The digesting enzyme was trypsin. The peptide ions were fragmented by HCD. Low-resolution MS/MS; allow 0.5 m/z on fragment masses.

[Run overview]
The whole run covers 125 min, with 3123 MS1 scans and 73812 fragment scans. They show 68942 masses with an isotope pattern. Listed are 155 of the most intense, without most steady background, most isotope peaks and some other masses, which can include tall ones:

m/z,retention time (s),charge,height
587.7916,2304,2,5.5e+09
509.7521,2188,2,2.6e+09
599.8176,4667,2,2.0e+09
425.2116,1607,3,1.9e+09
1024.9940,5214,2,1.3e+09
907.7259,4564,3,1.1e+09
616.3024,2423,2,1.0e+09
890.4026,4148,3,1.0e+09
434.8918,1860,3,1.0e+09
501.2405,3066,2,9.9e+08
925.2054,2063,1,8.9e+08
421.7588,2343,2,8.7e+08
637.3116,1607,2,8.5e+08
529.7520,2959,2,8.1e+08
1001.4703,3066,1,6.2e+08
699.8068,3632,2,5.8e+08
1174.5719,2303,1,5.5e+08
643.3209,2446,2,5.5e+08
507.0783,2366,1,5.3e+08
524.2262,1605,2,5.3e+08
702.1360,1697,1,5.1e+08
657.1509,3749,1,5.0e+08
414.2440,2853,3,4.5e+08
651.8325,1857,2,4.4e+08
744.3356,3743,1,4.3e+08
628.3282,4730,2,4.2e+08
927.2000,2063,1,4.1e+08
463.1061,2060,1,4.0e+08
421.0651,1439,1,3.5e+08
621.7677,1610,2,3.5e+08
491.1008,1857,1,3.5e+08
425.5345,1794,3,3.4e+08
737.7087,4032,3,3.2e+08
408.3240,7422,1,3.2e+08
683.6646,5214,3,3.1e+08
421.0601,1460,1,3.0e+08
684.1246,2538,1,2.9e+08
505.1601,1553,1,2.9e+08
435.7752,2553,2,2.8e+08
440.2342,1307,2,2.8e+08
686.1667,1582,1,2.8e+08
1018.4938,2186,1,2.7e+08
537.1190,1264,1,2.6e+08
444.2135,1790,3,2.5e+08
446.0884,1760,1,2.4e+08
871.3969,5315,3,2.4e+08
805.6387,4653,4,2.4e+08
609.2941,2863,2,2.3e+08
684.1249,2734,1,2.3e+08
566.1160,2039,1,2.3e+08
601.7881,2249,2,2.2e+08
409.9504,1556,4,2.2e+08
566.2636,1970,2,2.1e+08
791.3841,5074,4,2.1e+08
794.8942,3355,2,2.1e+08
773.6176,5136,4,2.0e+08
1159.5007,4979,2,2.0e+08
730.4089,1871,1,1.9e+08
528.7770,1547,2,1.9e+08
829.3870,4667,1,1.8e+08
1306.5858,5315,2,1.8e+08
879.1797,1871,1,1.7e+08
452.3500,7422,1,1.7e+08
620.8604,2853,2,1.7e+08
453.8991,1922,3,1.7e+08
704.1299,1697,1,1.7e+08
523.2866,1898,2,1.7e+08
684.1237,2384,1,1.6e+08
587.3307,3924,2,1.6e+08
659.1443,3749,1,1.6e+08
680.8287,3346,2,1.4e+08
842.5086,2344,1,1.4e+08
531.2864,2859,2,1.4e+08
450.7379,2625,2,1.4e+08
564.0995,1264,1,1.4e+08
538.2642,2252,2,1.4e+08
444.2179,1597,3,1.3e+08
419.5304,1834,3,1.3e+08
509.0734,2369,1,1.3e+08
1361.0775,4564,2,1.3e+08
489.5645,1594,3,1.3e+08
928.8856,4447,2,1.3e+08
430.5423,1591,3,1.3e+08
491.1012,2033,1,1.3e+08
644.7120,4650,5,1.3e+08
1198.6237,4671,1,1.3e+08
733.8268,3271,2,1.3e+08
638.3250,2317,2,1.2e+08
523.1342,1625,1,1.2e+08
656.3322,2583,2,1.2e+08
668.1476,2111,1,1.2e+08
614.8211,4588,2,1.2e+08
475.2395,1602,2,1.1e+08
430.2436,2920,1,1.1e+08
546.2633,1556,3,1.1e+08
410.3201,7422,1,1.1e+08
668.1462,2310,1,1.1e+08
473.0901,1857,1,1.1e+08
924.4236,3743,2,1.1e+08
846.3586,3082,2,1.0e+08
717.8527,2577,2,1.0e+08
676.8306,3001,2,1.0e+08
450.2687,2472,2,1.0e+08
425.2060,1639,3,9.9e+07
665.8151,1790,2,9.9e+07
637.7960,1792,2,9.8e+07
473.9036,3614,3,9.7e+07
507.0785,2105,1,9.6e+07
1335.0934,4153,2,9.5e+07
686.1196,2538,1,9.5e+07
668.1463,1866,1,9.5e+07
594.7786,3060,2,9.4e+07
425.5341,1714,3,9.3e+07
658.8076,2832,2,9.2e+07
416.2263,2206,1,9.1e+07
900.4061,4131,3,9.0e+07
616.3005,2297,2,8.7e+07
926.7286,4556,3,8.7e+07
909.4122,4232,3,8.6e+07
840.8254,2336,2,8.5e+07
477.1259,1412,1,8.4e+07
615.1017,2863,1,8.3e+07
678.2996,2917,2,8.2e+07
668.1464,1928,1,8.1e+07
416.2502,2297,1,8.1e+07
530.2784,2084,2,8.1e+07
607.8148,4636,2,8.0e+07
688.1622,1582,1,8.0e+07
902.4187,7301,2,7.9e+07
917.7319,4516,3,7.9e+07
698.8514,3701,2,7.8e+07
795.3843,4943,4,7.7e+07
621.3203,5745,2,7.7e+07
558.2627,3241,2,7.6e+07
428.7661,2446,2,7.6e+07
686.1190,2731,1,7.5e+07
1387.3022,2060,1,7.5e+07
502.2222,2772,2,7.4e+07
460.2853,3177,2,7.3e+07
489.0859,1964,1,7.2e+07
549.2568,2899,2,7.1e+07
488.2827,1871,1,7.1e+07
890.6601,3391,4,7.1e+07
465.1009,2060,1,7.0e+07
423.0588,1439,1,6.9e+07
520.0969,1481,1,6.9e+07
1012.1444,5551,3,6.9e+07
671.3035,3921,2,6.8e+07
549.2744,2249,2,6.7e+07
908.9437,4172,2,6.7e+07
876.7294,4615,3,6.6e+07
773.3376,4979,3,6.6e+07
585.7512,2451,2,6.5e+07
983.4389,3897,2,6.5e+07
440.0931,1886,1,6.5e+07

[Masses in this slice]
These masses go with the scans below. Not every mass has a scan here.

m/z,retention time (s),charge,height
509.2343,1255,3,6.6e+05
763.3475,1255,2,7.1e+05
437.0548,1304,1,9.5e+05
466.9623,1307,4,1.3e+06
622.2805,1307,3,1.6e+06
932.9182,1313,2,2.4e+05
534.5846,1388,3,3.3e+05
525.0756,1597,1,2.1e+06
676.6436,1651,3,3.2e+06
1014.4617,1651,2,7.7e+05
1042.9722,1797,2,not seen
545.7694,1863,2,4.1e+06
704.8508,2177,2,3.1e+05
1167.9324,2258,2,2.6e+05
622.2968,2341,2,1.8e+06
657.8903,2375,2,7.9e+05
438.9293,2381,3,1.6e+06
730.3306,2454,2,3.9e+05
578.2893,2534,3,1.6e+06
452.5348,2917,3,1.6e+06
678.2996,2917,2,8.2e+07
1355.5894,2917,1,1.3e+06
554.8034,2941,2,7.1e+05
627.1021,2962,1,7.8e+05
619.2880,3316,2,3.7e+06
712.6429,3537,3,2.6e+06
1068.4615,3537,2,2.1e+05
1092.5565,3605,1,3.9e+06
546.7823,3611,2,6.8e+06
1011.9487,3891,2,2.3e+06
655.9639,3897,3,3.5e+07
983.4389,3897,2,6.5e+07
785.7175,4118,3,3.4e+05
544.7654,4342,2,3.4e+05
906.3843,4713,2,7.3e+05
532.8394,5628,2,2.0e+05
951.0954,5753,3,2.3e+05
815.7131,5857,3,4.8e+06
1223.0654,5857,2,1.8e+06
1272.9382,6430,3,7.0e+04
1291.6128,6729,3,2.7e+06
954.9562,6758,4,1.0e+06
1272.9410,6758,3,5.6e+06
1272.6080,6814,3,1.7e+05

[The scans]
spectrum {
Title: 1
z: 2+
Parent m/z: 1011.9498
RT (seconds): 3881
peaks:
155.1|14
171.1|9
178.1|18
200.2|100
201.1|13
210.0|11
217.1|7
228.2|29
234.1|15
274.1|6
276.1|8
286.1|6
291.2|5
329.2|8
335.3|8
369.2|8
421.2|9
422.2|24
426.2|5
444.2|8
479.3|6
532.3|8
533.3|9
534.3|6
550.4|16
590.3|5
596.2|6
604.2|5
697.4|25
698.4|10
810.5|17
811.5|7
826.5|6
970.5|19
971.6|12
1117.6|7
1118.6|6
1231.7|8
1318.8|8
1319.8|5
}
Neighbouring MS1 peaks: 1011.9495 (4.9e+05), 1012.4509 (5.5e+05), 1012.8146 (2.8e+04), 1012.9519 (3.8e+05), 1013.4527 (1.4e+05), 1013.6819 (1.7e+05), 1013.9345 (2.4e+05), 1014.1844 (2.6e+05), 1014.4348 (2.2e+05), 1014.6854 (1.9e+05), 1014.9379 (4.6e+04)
Marked peaks: 234.1 [y2 +SK], 335.3 [y3 +T], 422.2 [y4 +S], 550.4 [y5 +Q], 697.4 [y6 +F], 810.5 [y7 +L], 970.5 [y8 +C(cam)], 1117.6 [y9 +F], 1231.7 [y10 +N], 1318.8 [y11 +S], 228.2 [b2 +(cam)-AV], 329.2 [b3 +T], 444.2 [b4 +D], 604.2 [b5 +C(cam)], 217.1 [y2-17], 532.3 [y5-18], 533.3 [y5-17], 426.2 [b4-18], 200.2 [a2], 698.4 [y6 M+1], 811.5 [y7 M+1], 971.6 [y8 M+1], 1118.6 [y9 M+1], 1319.8 [y11 M+1]
ID: (cam)-AVTDC(cam)TSNFC(cam)LFQSTSK
Confidence: 70%

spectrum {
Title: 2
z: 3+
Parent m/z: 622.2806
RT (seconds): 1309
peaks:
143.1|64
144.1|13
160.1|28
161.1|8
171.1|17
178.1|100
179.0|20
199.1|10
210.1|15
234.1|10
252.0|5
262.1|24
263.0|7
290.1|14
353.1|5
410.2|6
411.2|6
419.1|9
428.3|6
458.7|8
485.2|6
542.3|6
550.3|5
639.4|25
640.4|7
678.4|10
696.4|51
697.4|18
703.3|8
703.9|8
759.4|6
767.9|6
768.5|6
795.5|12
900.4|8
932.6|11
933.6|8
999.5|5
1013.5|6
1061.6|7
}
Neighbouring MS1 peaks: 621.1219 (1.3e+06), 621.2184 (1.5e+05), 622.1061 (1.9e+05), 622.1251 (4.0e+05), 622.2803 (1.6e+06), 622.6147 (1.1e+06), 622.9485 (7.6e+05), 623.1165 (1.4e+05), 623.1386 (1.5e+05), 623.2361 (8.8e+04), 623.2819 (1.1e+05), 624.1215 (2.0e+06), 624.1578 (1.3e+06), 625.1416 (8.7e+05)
Marked peaks: 234.1 [y2 +SK], 428.3 [y4 +GH], 485.2 [y5 +G], 542.3 [y6 +G], 639.4 [y7 +P], 696.4 [y8 +G], 795.5 [y9 +V], 932.6 [y10 +H], 1061.6 [y11 +E], 703.3 [y14^2 +ESQ], 767.9 [y15^2 +E], 171.1 [b2 +AV], 678.4 [y8-18], 143.1 [a2], 640.4 [y7 M+1], 697.4 [y8 M+1]
ID: AVC(cam)EESQEHVGPGGGHSK
Confidence: 99%

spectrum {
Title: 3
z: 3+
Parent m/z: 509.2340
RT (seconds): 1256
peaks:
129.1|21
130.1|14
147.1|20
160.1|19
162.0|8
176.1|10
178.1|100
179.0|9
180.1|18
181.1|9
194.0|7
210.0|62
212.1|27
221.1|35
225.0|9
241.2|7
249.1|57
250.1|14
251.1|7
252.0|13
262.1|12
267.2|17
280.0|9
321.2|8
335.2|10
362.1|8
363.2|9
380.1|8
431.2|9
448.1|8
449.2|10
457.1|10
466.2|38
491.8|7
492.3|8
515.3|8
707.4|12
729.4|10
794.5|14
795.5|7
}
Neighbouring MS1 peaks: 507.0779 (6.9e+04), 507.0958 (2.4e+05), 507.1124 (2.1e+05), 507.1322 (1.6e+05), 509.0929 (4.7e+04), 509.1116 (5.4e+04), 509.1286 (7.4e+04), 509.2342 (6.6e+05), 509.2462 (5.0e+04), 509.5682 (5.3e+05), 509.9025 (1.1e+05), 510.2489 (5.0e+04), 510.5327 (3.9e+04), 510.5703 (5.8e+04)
Marked peaks: 147.1 [y1 +K], 262.1 [y2 +D], 363.2 [y3 +T], 492.3 [y4 +E], 707.4 [y6 +SQ], 466.2 [y8^2 +HS], 267.2 [b2 +EH], 380.1 [b3 +L], 129.1 [y1-18], 249.1 [b2-18], 362.1 [b3-18], 449.2 [b4-18]
ID: EHLSQHSSQETDK
Confidence: 99%

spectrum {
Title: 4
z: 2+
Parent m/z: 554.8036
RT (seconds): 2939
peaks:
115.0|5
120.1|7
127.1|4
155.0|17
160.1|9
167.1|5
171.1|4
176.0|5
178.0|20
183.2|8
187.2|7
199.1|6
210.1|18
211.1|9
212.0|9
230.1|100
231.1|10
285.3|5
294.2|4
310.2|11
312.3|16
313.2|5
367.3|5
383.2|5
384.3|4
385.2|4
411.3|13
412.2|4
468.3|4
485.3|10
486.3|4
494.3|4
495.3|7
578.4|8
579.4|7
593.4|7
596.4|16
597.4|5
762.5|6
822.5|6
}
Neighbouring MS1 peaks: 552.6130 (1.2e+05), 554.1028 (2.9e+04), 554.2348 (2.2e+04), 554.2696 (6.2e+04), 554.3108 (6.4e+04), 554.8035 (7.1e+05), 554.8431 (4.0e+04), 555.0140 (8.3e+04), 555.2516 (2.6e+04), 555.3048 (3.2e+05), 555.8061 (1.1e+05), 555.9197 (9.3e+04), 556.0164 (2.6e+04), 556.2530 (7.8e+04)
Marked peaks: 230.1 [y3 +PGG], 199.1 [b2 +TP], 312.3 [b3 +I], 411.3 [b4 +V], 468.3 [b5 +G], 596.4 [b6 +Q], 115.0 [y2-18], 495.3 [y6-18], 294.2 [b3-18], 578.4 [b6-18], 762.5 [b8-18], 171.1 [a2], 383.2 [a4], 412.2 [b4 M+1], 597.4 [b6 M+1]
ID: TPIVGQPSVPGG
Confidence: 99%

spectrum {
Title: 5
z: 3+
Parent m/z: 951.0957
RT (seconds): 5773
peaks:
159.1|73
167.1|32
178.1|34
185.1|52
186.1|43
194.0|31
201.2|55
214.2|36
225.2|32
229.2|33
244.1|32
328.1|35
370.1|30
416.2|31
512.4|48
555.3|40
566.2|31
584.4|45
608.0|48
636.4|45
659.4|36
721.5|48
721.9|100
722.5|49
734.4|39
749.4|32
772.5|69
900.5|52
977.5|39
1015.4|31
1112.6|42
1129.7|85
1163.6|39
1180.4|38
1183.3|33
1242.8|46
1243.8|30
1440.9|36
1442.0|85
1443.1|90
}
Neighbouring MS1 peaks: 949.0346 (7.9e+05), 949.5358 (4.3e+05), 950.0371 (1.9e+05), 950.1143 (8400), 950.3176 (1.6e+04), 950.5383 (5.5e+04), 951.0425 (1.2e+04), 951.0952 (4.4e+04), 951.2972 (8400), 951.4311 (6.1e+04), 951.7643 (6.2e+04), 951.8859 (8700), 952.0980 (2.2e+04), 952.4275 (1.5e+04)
Marked peaks: 977.5 [y9], 1163.6 [y11 +SV], 512.4 [b5], 659.4 [b6 +F], 772.5 [b7 +L], 900.5 [b8 +Q], 1015.4 [b9 +D], 1129.7 [b10 +N], 1242.8 [b11 +I], 1112.6 [b10-17], 185.1 [a2], 1243.8 [b11 M+1]
ID: DPEGLFLQDNIVAEFSVDENGHM(ox)SAT
Confidence: 90%

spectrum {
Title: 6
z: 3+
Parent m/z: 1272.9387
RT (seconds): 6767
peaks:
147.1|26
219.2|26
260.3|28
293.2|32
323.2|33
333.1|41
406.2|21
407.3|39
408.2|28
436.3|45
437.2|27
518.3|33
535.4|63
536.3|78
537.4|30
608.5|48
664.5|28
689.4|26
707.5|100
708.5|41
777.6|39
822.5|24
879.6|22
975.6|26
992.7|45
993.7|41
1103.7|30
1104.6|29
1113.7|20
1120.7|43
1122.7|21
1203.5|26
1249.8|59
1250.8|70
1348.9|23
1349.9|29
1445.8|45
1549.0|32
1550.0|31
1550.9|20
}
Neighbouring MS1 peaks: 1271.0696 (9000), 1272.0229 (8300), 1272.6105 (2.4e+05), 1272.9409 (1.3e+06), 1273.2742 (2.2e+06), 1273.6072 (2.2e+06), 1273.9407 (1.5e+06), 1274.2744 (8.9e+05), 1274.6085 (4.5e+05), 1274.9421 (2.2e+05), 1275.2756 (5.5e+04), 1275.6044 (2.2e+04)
Marked peaks: 147.1 [y1 +K], 260.3 [y2 +L], 407.3 [y3 +F], 536.3 [y4 +E], 664.5 [y5 +Q], 777.6 [y6 +L], 992.7 [y8 +NT], 1120.7 [y9 +Q], 1249.8 [y10 +E], 1348.9 [y11 +V], 1549.0 [y13 +EA], 608.5 [b6], 707.5 [b7 +V], 822.5 [b8 +N(deam)], 879.6 [b9 +G], 1122.7 [b11 +DQ], 1445.8 [b13 +YC(cam)], 975.6 [y8-17], 1103.7 [y9-17], 689.4 [b7-18], 537.4 [y4 M+1], 708.5 [b7 M+1], 1550.0 [y13 M+1]
ID: ATPPQIVN(deam)GDQYC(cam)GDYELFVEAVEQNTLQEFLK
Confidence: 90%
Runners-up: ATPPQIVNGDQ(deam)YC(cam)GDYELFVEAVEQNTLQEFLK, 5%

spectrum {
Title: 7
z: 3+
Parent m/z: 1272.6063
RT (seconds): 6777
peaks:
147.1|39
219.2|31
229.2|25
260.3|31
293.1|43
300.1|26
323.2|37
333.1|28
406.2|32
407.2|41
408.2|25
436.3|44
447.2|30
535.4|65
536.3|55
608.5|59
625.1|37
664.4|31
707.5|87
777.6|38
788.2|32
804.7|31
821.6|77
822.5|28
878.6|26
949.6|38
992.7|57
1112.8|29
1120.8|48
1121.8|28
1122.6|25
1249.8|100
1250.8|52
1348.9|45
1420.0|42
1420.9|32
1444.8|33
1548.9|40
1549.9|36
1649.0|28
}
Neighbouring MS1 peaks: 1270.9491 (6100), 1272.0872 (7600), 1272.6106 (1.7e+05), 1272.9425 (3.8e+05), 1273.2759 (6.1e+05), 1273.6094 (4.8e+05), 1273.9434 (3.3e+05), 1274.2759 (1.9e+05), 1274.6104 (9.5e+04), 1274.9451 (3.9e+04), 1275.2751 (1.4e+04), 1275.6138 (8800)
Compared with scan 6, the neutral mass is about 1.00 Da lighter. The peaks in common include that scan's y3, y5, y6, y8, y9, y10, y11 and y13.
Marked peaks: 147.1 [y1 +K], 260.3 [y2 +L], 407.2 [y3 +F], 664.4 [y5 +QE], 333.1 [y5^2], 777.6 [y6 +L], 992.7 [y8 +NT], 1120.8 [y9 +Q], 1249.8 [y10 +E], 1348.9 [y11 +V], 1420.0 [y12 +A], 1548.9 [y13 +E], 608.5 [b6], 707.5 [b7 +V], 821.6 [b8 +N], 1444.8 [b13], 878.6 [y7 or b9], 822.5 [b8 M+1], 1121.8 [y9 M+1], 1250.8 [y10 M+1], 1420.9 [y12 M+1], 1549.9 [y13 M+1]
ID: ATPPQIVNGDQYC(cam)GDYELFVEAVEQNTLQEFLK
Confidence: 99%

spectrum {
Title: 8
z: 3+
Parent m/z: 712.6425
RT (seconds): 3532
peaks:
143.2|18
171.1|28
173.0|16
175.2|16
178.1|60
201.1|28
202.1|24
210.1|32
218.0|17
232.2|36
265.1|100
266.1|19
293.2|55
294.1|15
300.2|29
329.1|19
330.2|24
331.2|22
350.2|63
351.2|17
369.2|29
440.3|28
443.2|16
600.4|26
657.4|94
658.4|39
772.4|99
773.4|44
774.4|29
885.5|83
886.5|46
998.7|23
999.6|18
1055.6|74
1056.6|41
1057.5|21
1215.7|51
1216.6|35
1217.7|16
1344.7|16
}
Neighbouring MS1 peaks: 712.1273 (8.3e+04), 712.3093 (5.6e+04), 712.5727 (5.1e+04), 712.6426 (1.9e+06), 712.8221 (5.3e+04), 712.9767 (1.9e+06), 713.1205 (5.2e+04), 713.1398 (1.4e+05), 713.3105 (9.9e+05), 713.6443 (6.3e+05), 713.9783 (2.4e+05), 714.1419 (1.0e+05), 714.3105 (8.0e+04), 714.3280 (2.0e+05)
Marked peaks: 175.2 [y1 +R], 232.2 [y2 +G], 369.2 [y3 +H], 440.3 [y4 +A], 600.4 [y5 +C(cam)], 657.4 [y6 +G], 329.1 [y6^2], 772.4 [y7 +D], 885.5 [y8 +L], 998.7 [y9 +I], 1055.6 [y10 +G], 1215.7 [y11 +C(cam)], 1344.7 [y12 +E], 293.2 [b2 +YE], 350.2 [b3 +G], 265.1 [a2], 443.2 [y8^2 or y12-18^3], 351.2 [b3 M+1], 658.4 [y6 M+1], 773.4 [y7 M+1], 886.5 [y8 M+1], 999.6 [y9 M+1], 1056.6 [y10 M+1], 1216.6 [y11 M+1]
ID: YEGLEAEEC(cam)GILDGC(cam)AHGR
Confidence: 99%

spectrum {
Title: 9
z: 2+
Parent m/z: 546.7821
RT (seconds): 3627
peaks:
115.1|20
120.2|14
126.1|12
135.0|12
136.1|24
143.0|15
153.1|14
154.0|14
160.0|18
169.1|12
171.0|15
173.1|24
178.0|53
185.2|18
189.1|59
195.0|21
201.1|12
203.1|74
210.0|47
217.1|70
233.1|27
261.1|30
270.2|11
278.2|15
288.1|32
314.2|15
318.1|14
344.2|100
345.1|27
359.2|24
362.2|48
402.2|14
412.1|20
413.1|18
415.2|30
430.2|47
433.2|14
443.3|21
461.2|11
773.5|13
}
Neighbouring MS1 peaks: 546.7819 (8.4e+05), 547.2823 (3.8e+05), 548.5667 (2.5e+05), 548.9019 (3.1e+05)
Marked peaks: 203.1 [y2 +LA], 217.1 [b2 +SE], 288.1 [b3 +A], 359.2 [b4 +A], 430.2 [b5 +A], 185.2 [y2-18], 270.2 [b3-18], 412.1 [b5-18], 189.1 [a2], 402.2 [a5], 136.1 [Imm-Y]
ID: SEAAAPYTVLA
Confidence: 99%

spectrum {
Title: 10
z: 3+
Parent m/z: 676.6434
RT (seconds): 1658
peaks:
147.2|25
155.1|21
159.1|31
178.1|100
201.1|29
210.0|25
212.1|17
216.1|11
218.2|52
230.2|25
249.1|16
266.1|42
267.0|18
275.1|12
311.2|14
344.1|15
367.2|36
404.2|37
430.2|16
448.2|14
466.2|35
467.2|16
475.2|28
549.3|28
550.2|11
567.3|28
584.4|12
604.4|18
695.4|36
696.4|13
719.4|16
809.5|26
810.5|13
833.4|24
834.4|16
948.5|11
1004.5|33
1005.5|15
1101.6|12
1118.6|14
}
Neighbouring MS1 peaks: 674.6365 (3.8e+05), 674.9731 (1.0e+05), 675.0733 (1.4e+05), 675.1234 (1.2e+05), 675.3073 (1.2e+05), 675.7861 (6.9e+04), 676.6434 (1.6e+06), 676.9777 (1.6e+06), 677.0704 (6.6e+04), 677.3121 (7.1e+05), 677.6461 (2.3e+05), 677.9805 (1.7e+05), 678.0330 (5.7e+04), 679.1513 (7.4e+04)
Marked peaks: 147.2 [y1 +K], 218.2 [y2 +A], 404.2 [y3 +W], 475.2 [y4 +A], 604.4 [y5 +E], 719.4 [y6 +D], 833.4 [y7 +N], 1004.5 [y9 +GN], 1118.6 [y10 +N], 266.1 [b2 +HQ], 367.2 [b3 +T], 466.2 [b4 +V], 567.3 [b5 +T], 695.4 [b6 +Q], 809.5 [b7 +N], 201.1 [y2-17], 249.1 [b2-17], 448.2 [b4-18], 549.3 [b5-18], 159.1 [Imm-W], 550.2 [b5-18 M+1], 696.4 [b6 M+1], 810.5 [b7 M+1], 834.4 [y7 M+1], 1005.5 [y9 M+1]
ID: HQTVTQNTNGNNDEAWAK
Confidence: 99%

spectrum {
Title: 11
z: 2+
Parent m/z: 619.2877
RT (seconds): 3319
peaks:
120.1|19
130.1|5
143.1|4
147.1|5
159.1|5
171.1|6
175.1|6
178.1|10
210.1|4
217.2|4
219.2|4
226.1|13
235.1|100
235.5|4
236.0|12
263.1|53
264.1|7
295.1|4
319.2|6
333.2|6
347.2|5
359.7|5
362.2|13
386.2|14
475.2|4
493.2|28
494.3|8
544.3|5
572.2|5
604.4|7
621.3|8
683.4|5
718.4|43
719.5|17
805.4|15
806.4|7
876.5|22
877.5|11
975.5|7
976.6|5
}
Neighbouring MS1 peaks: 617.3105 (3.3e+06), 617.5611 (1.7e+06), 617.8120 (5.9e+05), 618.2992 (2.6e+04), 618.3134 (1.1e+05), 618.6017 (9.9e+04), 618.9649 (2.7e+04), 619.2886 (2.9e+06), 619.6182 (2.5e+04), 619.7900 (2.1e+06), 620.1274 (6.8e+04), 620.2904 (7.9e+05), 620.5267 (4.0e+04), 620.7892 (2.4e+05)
Marked peaks: 147.1 [y1 +K], 333.2 [y2 +W], 493.2 [y3 +C(cam)], 621.3 [y4 +Q], 718.4 [y5 +P], 359.7 [y5^2], 805.4 [y6 +S], 876.5 [y7 +A], 975.5 [y8 +V], 263.1 [b2 +DF], 362.2 [b3 +V], 130.1 [y1-17], 475.2 [y3-18], 604.4 [y4-17], 235.1 [a2], 120.1 [Imm-F], 159.1 [Imm-W], 494.3 [y3 M+1], 719.5 [y5 M+1], 806.4 [y6 M+1], 877.5 [y7 M+1], 976.6 [y8 M+1]
ID: DFVASPQC(cam)WK
Confidence: 99%

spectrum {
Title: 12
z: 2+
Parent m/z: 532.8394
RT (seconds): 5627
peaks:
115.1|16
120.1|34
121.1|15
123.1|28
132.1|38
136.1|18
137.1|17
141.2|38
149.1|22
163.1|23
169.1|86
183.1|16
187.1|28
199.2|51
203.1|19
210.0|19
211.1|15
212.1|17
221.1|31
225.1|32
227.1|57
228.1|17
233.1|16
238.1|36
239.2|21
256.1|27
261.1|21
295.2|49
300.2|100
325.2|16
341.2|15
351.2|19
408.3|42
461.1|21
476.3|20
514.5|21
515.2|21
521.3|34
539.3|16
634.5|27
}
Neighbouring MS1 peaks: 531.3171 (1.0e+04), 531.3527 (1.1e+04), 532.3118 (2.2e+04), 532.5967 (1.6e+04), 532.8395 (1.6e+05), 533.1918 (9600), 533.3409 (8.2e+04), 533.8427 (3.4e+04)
Marked peaks: 132.1 [y1 +L], 203.1 [y2 +A], 300.2 [y3 +P], 514.5 [y5 +TL], 227.1 [b2 +IL], 476.3 [b5-18], 634.5 [b7-18], 199.2 [a2]
ID: ILLGPGTLPAL
Confidence: 99%

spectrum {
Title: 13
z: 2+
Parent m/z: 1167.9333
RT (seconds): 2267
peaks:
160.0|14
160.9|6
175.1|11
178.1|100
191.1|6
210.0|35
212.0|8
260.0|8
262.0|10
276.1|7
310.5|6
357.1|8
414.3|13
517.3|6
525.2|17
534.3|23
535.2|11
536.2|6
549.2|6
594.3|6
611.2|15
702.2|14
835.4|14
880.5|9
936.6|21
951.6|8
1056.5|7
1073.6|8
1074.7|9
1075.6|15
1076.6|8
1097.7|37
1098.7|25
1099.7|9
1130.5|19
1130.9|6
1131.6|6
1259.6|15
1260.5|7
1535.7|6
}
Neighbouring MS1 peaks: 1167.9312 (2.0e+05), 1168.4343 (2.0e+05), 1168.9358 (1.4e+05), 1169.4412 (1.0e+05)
Marked peaks: 175.1 [y1 +R], 534.3 [y4 +C(cam)AQ], 835.4 [y7 +GED], 936.6 [y8 +T], 1073.6 [y9 +H], 1130.5 [y10 +G], 1259.6 [y11 +E], 260.0 [b2 +C(cam)V], 357.1 [b3 +N(-nh3)], 414.3 [b4 +G], 702.2 [b6 +QC(cam)], 517.3 [y4-17], 1056.5 [y9-17], 525.2 [b5-17], 1260.5 [y11 M+1]
ID: C(cam)VN(-nh3)GQC(cam)VC(cam)DEGHTGEDC(cam)AQR
Confidence: 70%

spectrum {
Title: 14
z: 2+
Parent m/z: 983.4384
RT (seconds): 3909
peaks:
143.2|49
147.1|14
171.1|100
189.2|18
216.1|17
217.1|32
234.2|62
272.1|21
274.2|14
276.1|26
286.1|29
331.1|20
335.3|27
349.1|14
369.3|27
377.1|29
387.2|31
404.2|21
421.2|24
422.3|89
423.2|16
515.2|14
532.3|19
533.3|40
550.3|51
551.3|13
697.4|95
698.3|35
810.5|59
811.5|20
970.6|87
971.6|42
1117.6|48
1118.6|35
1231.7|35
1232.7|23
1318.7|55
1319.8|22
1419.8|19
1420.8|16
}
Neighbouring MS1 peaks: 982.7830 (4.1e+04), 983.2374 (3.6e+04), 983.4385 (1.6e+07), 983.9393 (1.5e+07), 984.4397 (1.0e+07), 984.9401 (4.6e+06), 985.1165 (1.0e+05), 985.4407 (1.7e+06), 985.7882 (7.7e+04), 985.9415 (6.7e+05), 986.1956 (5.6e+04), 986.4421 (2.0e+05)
Marked peaks: 147.1 [y1 +K], 234.2 [y2 +S], 335.3 [y3 +T], 422.3 [y4 +S], 550.3 [y5 +Q], 697.4 [y6 +F], 810.5 [y7 +L], 970.6 [y8 +C(cam)], 1117.6 [y9 +F], 1231.7 [y10 +N], 1318.7 [y11 +S], 1419.8 [y12 +T], 171.1 [b2 +AV], 272.1 [b3 +T], 387.2 [b4 +D], 216.1 [y2-18], 404.2 [y4-18], 532.3 [y5-18], 533.3 [y5-17], 369.3 [b4-18], 143.2 [a2], 423.2 [y4 M+1], 551.3 [y5 M+1], 698.3 [y6 M+1], 811.5 [y7 M+1], 971.6 [y8 M+1], 1118.6 [y9 M+1], 1232.7 [y10 M+1], 1319.8 [y11 M+1], 1420.8 [y12 M+1]
ID: AVTDC(cam)TSNFC(cam)LFQSTSK
Confidence: 99%

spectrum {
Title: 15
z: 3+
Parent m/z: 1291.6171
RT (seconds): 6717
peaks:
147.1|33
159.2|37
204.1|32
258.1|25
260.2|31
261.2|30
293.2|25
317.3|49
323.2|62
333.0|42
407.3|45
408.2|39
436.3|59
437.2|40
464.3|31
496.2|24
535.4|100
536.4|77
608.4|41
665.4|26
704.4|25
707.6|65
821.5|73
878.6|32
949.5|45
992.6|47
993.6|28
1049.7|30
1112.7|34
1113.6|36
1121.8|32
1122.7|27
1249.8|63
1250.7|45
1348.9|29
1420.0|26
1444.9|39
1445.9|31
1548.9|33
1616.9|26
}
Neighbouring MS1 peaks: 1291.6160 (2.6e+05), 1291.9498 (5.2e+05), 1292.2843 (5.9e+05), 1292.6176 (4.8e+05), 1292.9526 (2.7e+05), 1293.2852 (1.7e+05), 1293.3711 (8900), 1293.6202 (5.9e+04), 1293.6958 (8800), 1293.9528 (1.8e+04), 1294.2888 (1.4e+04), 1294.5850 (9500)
Marked peaks: no ion series assigned
ID: unknown

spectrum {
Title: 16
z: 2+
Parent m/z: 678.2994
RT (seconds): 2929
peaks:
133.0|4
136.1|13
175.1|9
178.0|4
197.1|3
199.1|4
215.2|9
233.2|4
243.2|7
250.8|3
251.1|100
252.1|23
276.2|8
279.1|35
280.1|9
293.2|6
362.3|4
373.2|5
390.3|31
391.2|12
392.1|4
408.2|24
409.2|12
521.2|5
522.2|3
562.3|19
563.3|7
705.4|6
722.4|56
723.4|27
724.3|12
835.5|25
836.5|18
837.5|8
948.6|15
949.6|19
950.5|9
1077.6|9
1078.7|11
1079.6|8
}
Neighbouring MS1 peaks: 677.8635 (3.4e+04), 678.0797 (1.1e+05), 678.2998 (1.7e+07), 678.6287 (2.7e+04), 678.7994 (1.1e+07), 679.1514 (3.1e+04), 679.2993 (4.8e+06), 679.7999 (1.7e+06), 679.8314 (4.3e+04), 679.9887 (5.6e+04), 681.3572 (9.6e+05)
Marked peaks: 175.1 [y1 +R], 276.2 [y2 +T], 390.3 [y3 +N], 562.3 [y5 +GD], 722.4 [y6 +C(cam)], 835.5 [y7 +L], 948.6 [y8 +L], 1077.6 [y9 +E], 279.1 [b2 +DY], 408.2 [b3 +E], 521.2 [b4 +L], 373.2 [y3-17], 705.4 [y6-17], 251.1 [a2], 136.1 [Imm-Y], 391.2 [y3 M+1], 563.3 [y5 M+1], 723.4 [y6 M+1]
ID: DYELLC(cam)GDNTR
Confidence: 99%

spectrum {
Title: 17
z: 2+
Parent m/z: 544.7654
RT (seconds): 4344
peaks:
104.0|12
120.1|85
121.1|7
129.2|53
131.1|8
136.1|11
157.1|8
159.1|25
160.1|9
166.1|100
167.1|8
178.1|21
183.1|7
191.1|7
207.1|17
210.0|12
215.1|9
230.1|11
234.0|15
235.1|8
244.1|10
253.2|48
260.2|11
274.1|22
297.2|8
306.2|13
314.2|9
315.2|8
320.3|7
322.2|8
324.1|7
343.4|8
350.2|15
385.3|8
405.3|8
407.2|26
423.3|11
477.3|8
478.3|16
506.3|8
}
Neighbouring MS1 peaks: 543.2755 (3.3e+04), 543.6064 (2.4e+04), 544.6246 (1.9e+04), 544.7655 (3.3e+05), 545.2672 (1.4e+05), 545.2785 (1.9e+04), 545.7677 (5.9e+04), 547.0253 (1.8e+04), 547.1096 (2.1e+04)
Marked peaks: 166.1 [y1 +F], 253.2 [y2 +S], 324.1 [y3 +A], 260.2 [b2 +MK], 306.2 [y3-18], 423.3 [b3 or y4], 120.1 [Imm-F], 136.1 [Imm-Y], 159.1 [Imm-W]
ID: MKYWGVASF
Confidence: 98%

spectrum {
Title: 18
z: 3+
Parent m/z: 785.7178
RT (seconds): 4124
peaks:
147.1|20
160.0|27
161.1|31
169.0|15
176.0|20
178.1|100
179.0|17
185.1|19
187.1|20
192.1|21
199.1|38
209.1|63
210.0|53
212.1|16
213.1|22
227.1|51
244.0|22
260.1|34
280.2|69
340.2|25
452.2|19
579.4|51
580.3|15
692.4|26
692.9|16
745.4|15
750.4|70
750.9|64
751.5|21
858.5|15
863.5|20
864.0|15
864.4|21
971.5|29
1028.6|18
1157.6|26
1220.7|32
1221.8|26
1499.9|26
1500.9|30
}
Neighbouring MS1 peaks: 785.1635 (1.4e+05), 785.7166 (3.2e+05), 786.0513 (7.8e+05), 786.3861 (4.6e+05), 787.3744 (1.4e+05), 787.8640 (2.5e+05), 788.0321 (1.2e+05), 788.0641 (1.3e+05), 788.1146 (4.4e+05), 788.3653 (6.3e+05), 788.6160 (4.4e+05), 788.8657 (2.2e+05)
Marked peaks: 161.1 [y2 +AA], 209.1 [b2 +AH], 280.2 [b3 +A], 745.4 [b7], 858.5 [b8 +L], 1028.6 [b10 +LG], 1157.6 [b11 +E], 579.4 [b11^2], 692.9 [b13^2 +VQ], 1499.9 [b14 +D], 750.4 [b14^2], 863.5 [b16^2 +PE], 971.5 [y10 or b9], 1500.9 [b14 M+1]
ID: AHAPAC(cam)HLLGEVQDPELEGGLAA
Confidence: 99%

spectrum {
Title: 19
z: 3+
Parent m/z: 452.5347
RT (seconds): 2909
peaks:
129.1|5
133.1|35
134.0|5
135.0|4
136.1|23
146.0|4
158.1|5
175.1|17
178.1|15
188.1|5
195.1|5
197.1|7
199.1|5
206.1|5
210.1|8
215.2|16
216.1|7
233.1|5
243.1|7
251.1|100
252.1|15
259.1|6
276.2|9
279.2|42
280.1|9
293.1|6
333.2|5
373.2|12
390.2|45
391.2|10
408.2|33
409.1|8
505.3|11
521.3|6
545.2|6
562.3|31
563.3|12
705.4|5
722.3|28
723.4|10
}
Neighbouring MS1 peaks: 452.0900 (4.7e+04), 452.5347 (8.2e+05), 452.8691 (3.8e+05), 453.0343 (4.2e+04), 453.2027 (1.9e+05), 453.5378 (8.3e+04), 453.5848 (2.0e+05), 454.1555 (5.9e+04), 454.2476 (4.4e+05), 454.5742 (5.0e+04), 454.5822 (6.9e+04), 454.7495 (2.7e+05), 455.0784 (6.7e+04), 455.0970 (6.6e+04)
Same neutral mass as scan 16, in a different charge state and at about the same time. Shared peaks include that scan's b2, b3, b4, y1, y2, y3, y5 and y6.
Marked peaks: 175.1 [y1 +R], 276.2 [y2 +T], 390.2 [y3 +N], 505.3 [y4 +D], 562.3 [y5 +G], 722.3 [y6 +C(cam)], 279.2 [b2 +DY], 408.2 [b3 +E], 521.3 [b4 +L], 158.1 [y1-17], 373.2 [y3-17], 251.1 [a2], 136.1 [Imm-Y], 391.2 [y3 M+1], 409.1 [b3 M+1], 563.3 [y5 M+1], 723.4 [y6 M+1]
ID: DYELLC(cam)GDNTR
Confidence: 99%

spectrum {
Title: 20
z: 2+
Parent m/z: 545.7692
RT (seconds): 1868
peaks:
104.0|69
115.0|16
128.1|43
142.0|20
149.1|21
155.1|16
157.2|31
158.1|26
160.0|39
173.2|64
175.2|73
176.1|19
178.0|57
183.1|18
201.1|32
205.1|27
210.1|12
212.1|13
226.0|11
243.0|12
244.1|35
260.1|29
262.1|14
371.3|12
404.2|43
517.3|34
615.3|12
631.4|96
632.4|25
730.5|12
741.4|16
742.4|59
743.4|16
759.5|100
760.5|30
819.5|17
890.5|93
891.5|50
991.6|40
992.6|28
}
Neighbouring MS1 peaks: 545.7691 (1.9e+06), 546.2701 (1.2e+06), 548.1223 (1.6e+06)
Marked peaks: 175.2 [y1 +R], 631.4 [y6], 730.5 [y7 +V], 890.5 [y8 +C(cam)], 201.1 [b2 +SL], 517.3 [b5 +C(cam)VG], 157.2 [y1-18], 183.1 [b2-18], 173.2 [a2], 632.4 [y6 M+1], 891.5 [y8 M+1]
ID: SLC(cam)VGVDANR
Confidence: 95%

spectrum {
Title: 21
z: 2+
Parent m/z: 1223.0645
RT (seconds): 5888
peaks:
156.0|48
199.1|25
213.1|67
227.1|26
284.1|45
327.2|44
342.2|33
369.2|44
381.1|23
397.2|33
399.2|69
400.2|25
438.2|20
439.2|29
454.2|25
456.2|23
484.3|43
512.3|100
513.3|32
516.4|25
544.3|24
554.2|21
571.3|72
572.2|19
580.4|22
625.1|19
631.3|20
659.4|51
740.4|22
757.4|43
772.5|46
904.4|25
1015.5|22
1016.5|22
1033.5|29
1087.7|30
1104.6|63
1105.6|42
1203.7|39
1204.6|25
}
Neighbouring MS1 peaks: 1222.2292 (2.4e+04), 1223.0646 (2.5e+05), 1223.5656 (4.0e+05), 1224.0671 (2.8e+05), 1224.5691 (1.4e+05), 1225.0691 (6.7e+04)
Against scan 5, this peptide measures about 406.15 Da lighter. Recurring here: that scan's b5, b6, b7 and b9. Moved by the same mass: that scan's y9 to 571.3 (y5 here), y11 to 757.4 (y7 here).
Marked peaks: 156.0 [y1 +H], 327.2 [y3 +NG], 456.2 [y4 +E], 571.3 [y5 +D], 757.4 [y7 +SV], 904.4 [y8 +F], 1033.5 [y9 +E], 1104.6 [y10 +A], 1203.7 [y11 +V], 342.2 [b3 +DPE], 399.2 [b4 +G], 512.3 [b5 +L], 659.4 [b6 +F], 772.5 [b7 +L], 1015.5 [b9 +QD], 438.2 [y4-18], 439.2 [y4-17], 554.2 [y5-17], 740.4 [y7-17], 1016.5 [y9-17], 381.1 [b4-18], 484.3 [a5], 631.3 [a6], 213.1 [y2 or b2], 400.2 [b4 M+1], 513.3 [b5 M+1], 572.2 [y5 M+1], 1105.6 [y10 M+1], 1204.6 [y11 M+1]
ID: DPEGLFLQDNIVAEFSVDENGH
Confidence: 99%

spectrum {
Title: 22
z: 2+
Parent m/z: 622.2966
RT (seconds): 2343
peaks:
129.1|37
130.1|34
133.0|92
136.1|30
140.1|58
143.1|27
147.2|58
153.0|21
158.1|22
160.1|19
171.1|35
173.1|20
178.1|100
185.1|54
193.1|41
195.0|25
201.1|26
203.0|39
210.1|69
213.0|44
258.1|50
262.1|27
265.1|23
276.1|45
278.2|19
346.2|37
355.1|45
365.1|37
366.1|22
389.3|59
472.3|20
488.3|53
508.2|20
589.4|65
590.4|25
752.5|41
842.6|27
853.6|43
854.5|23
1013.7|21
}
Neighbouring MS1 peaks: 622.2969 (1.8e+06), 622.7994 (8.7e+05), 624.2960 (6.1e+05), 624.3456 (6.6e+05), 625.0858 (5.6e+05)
Marked peaks: 147.2 [y1 +K], 276.1 [y2 +E], 389.3 [y3 +L], 488.3 [y4 +V], 589.4 [y5 +T], 752.5 [y6 +Y], 853.6 [y7 +T], 1013.7 [y8 +C(cam)], 129.1 [y1-18], 213.0 [b2-18], 203.0 [a2], 136.1 [Imm-Y], 590.4 [y5 M+1], 854.5 [y7 M+1]
ID: ETC(cam)TYTVLEK
Confidence: 99%

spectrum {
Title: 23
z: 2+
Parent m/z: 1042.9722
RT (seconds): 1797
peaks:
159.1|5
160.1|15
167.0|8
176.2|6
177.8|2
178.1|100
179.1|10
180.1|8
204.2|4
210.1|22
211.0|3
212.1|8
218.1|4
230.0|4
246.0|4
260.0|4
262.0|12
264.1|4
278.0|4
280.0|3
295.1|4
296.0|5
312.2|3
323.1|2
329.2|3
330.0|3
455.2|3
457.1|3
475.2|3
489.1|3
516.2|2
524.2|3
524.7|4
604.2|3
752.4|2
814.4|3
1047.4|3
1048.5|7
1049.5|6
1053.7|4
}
Marked peaks: 218.1 [y2 +AK], 475.2 [y4 +AW], 604.2 [y5 +E], 323.1 [b2 +(cam)-HQ], 752.4 [b6], 167.0 [a1], 295.1 [a2], 159.1 [Imm-W]
ID: (cam)-HQTVTQNTNGNNDEAWAK
Confidence: 30%
Runners-up: H(cam)QTVTQNTNGNNDEAWAK, 10%

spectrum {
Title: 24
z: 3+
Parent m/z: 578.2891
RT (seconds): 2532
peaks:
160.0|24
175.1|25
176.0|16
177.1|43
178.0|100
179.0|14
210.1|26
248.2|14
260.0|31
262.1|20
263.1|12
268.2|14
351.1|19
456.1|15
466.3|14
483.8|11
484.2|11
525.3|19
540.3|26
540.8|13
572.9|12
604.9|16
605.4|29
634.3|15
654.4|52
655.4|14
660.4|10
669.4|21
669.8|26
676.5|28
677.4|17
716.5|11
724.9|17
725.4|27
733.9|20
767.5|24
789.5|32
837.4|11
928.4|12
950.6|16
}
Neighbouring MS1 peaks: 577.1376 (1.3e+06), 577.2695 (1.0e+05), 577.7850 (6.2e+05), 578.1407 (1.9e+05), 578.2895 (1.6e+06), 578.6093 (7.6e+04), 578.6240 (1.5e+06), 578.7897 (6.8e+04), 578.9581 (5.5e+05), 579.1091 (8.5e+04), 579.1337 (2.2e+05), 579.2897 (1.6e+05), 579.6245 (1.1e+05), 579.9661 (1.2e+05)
Marked peaks: 175.1 [y1 +R], 466.3 [y3 +QY], 483.8 [y7^2], 540.3 [y8^2 +L], 604.9 [y9^2 +E], 669.8 [y10^2 +E], 268.2 [b2 +(pyro)-QR], 525.3 [b4 +QE], 654.4 [b5 +E], 767.5 [b6 +L], 634.3 [b10^2], 676.5 [y5-17], 789.5 [y6-17], 655.4 [b5 M+1]
ID: (pyro)-QRQEELC(cam)LARQYR
Confidence: 99%

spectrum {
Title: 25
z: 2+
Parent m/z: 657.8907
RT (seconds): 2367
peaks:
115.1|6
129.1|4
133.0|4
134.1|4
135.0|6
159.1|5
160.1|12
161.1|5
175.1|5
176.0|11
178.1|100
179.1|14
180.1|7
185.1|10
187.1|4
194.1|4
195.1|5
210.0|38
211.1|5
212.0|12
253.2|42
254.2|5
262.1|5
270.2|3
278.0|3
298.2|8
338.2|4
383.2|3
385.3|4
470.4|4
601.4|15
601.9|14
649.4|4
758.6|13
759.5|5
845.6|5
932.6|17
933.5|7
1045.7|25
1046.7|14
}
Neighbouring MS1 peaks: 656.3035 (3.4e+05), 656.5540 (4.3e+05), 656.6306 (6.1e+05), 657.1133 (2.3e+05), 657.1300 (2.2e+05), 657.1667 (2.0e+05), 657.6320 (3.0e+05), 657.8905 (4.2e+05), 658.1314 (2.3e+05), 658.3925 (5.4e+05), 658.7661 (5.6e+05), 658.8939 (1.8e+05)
Marked peaks: 175.1 [y1 +R], 262.1 [y2 +S], 845.6 [y7], 1045.7 [y9 +TV], 601.4 [y10^2 +R], 270.2 [b2 +IR], 470.4 [b4 +TV], 253.2 [b2-17], 1046.7 [y9 M+1]
ID: IRTVHVHPLSR
Confidence: 95%

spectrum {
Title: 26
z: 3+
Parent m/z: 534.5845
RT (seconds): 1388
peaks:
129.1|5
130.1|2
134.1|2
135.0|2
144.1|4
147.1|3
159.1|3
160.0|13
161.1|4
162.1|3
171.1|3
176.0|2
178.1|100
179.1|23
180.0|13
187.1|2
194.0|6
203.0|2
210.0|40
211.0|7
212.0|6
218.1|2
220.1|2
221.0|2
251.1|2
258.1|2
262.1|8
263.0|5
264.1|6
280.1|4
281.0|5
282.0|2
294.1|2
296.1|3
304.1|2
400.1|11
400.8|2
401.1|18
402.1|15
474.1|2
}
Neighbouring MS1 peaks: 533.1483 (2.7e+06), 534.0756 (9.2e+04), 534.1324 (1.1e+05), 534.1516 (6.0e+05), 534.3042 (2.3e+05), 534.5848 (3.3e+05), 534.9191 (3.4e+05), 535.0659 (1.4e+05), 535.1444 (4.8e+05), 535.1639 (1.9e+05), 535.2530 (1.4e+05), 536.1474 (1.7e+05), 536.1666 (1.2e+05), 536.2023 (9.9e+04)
Marked peaks: 147.1 [y1 +K], 218.1 [y2 +A], 129.1 [y1-18]
ID: KSVDDYHEC(cam)HLAK
Confidence: 60%

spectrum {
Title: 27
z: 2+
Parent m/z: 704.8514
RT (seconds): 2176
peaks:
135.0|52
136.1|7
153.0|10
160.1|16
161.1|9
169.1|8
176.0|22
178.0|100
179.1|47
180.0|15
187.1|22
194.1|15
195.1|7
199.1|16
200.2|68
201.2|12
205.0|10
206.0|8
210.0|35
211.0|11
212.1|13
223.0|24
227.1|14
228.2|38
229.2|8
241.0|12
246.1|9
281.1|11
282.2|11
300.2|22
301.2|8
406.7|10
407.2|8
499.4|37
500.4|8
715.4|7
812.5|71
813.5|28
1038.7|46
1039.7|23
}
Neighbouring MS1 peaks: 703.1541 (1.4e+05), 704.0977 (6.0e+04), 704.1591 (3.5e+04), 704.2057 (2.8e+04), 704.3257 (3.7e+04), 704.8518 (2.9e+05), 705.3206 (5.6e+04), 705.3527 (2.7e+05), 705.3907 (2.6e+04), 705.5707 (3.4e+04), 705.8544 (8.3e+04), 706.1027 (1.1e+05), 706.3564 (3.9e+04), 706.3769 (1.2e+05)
Marked peaks: 301.2 [y3 +GPK], 499.4 [y5 +PT], 715.4 [y7 +SE], 812.5 [y8 +P], 406.7 [y8^2], 1038.7 [y10 +PE], 187.1 [b2 +EG], 300.2 [b3 +L], 227.1 [y2-17], 169.1 [b2-18], 282.2 [b3-18], 500.4 [y5 M+1], 813.5 [y8 M+1], 1039.7 [y10 M+1]
ID: EGLAPEPSEPTGPK
Confidence: 99%

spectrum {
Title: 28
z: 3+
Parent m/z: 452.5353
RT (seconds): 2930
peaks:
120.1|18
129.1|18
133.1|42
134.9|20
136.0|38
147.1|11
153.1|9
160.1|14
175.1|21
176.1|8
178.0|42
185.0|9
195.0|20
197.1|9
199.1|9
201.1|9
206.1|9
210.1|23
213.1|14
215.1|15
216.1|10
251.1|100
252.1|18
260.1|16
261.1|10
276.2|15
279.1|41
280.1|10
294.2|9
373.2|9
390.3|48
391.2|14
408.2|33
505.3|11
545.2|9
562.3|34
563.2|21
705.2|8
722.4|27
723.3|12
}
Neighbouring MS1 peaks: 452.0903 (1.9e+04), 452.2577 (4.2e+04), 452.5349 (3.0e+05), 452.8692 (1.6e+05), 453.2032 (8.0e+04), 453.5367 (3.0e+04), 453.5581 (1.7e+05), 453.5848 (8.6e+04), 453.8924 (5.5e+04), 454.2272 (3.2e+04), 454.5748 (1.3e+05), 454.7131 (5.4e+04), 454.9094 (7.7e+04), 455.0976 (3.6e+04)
The same neutral mass as scan 16, in a different charge state and at about the same time. Shared peaks include scan 16's b2, b3, y1, y2, y3, y5 and y6.
Marked peaks: 175.1 [y1 +R], 276.2 [y2 +T], 390.3 [y3 +N], 505.3 [y4 +D], 562.3 [y5 +G], 722.4 [y6 +C(cam)], 279.1 [b2 +DY], 408.2 [b3 +E], 545.2 [y5-17], 251.1 [a2], 136.0 [Imm-Y], 391.2 [y3 M+1], 723.3 [y6 M+1]
ID: DYELLC(cam)GDNTR
Confidence: 99%

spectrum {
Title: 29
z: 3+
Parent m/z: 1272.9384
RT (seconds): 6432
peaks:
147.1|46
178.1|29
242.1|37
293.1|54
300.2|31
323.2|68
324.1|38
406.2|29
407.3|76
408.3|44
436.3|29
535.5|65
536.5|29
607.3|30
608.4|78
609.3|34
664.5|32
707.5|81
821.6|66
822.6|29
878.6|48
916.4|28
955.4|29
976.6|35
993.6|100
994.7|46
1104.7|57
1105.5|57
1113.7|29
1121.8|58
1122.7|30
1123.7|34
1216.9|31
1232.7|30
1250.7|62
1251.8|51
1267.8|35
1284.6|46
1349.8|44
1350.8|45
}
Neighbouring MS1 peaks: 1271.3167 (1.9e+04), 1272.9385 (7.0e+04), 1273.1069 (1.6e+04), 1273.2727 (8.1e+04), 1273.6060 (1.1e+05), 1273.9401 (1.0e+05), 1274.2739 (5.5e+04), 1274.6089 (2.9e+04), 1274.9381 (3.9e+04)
The same precursor as scan 6, but 6 min earlier. A modification may sit on another residue here, which would move the fragments between the two sites. Recurring here: that scan's b6, b7, y1, y3 and y5.
Marked peaks: 147.1 [y1 +K], 407.3 [y3 +FL], 664.5 [y5 +QE], 1121.8 [y9], 1250.7 [y10 +E], 1349.8 [y11 +V], 608.4 [b6], 707.5 [b7 +V], 821.6 [b8 +N], 1232.7 [y10-18], 242.1 [a3], 878.6 [y7 or b9], 993.6 [y8 or b10], 1284.6 [b23^2 or b12], 609.3 [b6 M+1], 822.6 [b8 M+1], 1122.7 [y9 M+1], 1251.8 [y10 M+1], 1350.8 [y11 M+1]
ID: ATPPQIVNGDQYC(cam)GDYELFVEAVEQN(deam)TLQEFLK
Confidence: 85%

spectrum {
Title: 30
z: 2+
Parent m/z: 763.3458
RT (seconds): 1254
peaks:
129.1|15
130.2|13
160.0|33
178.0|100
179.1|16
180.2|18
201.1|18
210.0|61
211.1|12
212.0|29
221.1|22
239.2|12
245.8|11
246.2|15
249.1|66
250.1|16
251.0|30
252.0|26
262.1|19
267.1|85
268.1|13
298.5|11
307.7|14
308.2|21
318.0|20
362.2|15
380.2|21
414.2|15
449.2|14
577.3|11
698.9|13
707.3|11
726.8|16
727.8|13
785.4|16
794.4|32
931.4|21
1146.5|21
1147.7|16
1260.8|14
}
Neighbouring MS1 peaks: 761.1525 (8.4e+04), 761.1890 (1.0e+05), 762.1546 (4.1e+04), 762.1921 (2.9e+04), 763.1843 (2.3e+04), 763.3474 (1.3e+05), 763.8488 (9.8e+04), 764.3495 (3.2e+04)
Same neutral mass as scan 3, at another charge and at about the same time. Shared peaks include scan 3's b2, b3, y2 and y6.
Marked peaks: 262.1 [y2 +DK], 707.3 [y6], 794.4 [y7 +S], 931.4 [y8 +H], 1146.5 [y10 +SQ], 698.9 [y12^2 +HL], 267.1 [b2 +EH], 380.2 [b3 +L], 129.1 [y1-18], 249.1 [b2-18], 362.2 [b3-18], 449.2 [b4-18], 577.3 [b5-18], 239.2 [a2], 1147.7 [y10 M+1]
ID: EHLSQHSSQETDK
Confidence: 99%

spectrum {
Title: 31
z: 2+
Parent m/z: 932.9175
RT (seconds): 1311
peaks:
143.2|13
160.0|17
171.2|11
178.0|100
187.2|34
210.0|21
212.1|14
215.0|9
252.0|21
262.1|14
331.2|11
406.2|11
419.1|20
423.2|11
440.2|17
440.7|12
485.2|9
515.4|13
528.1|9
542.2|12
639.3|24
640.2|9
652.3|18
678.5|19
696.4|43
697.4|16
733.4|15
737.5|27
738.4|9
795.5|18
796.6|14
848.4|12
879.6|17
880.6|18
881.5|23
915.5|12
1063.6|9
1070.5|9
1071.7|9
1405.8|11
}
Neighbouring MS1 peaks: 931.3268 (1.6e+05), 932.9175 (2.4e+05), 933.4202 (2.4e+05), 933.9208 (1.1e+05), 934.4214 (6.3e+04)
Same neutral mass as scan 2, in a different charge state and at about the same time. The peaks in common include scan 2's b2, y5, y6, y7, y8 and y9.
Marked peaks: 485.2 [y5], 542.2 [y6 +G], 639.3 [y7 +P], 696.4 [y8 +G], 795.5 [y9 +V], 1405.8 [y14], 171.2 [b2 +AV], 331.2 [b3 +C(cam)], 1070.5 [b9], 678.5 [y8-18], 143.2 [a2], 915.5 [b8-18 or y10-17], 640.2 [y7 M+1], 697.4 [y8 M+1]
ID: AVC(cam)EESQEHVGPGGGHSK
Confidence: 90%

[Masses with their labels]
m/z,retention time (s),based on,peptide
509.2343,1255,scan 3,EHLSQHSSQETDK
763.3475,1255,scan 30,EHLSQHSSQETDK
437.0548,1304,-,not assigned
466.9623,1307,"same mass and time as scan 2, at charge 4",AVC(cam)EESQEHVGPGGGHSK
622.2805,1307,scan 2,AVC(cam)EESQEHVGPGGGHSK
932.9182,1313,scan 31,AVC(cam)EESQEHVGPGGGHSK
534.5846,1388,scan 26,KSVDDYHEC(cam)HLAK (uncertain)
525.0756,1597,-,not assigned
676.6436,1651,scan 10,HQTVTQNTNGNNDEAWAK
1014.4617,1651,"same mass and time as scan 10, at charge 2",HQTVTQNTNGNNDEAWAK
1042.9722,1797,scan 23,(cam)-HQTVTQNTNGNNDEAWAK (only a guess)
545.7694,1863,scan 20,SLC(cam)VGVDANR
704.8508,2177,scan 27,EGLAPEPSEPTGPK
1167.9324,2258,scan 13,C(cam)VN(-nh3)GQC(cam)VC(cam)DEGHTGEDC(cam)AQR (uncertain)
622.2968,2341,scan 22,ETC(cam)TYTVLEK
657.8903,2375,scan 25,IRTVHVHPLSR
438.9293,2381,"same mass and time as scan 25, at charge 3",IRTVHVHPLSR
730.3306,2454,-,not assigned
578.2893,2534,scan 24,(pyro)-QRQEELC(cam)LARQYR
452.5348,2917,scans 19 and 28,DYELLC(cam)GDNTR
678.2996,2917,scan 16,DYELLC(cam)GDNTR
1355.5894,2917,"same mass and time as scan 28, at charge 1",DYELLC(cam)GDNTR
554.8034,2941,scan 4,TPIVGQPSVPGG
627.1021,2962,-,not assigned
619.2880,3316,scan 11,DFVASPQC(cam)WK
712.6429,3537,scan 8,YEGLEAEEC(cam)GILDGC(cam)AHGR
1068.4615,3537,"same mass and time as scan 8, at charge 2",YEGLEAEEC(cam)GILDGC(cam)AHGR
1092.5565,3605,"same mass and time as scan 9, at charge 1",SEAAAPYTVLA
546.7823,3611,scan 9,SEAAAPYTVLA
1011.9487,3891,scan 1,(cam)-AVTDC(cam)TSNFC(cam)LFQSTSK (uncertain)
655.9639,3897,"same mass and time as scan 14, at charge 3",AVTDC(cam)TSNFC(cam)LFQSTSK
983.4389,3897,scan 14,AVTDC(cam)TSNFC(cam)LFQSTSK
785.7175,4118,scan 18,AHAPAC(cam)HLLGEVQDPELEGGLAA
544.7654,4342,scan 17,MKYWGVASF
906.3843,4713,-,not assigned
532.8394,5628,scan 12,ILLGPGTLPAL
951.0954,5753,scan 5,DPEGLFLQDNIVAEFSVDENGHM(ox)SAT
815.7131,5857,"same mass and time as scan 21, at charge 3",DPEGLFLQDNIVAEFSVDENGH
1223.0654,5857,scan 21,DPEGLFLQDNIVAEFSVDENGH
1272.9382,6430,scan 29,ATPPQIVNGDQYC(cam)GDYELFVEAVEQN(deam)TLQEFLK
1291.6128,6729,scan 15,not assigned
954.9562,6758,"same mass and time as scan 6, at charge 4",ATPPQIVN(deam)GDQYC(cam)GDYELFVEAVEQNTLQEFLK (site uncertain)
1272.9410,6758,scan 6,ATPPQIVN(deam)GDQYC(cam)GDYELFVEAVEQNTLQEFLK (site uncertain)
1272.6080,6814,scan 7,ATPPQIVNGDQYC(cam)GDYELFVEAVEQNTLQEFLK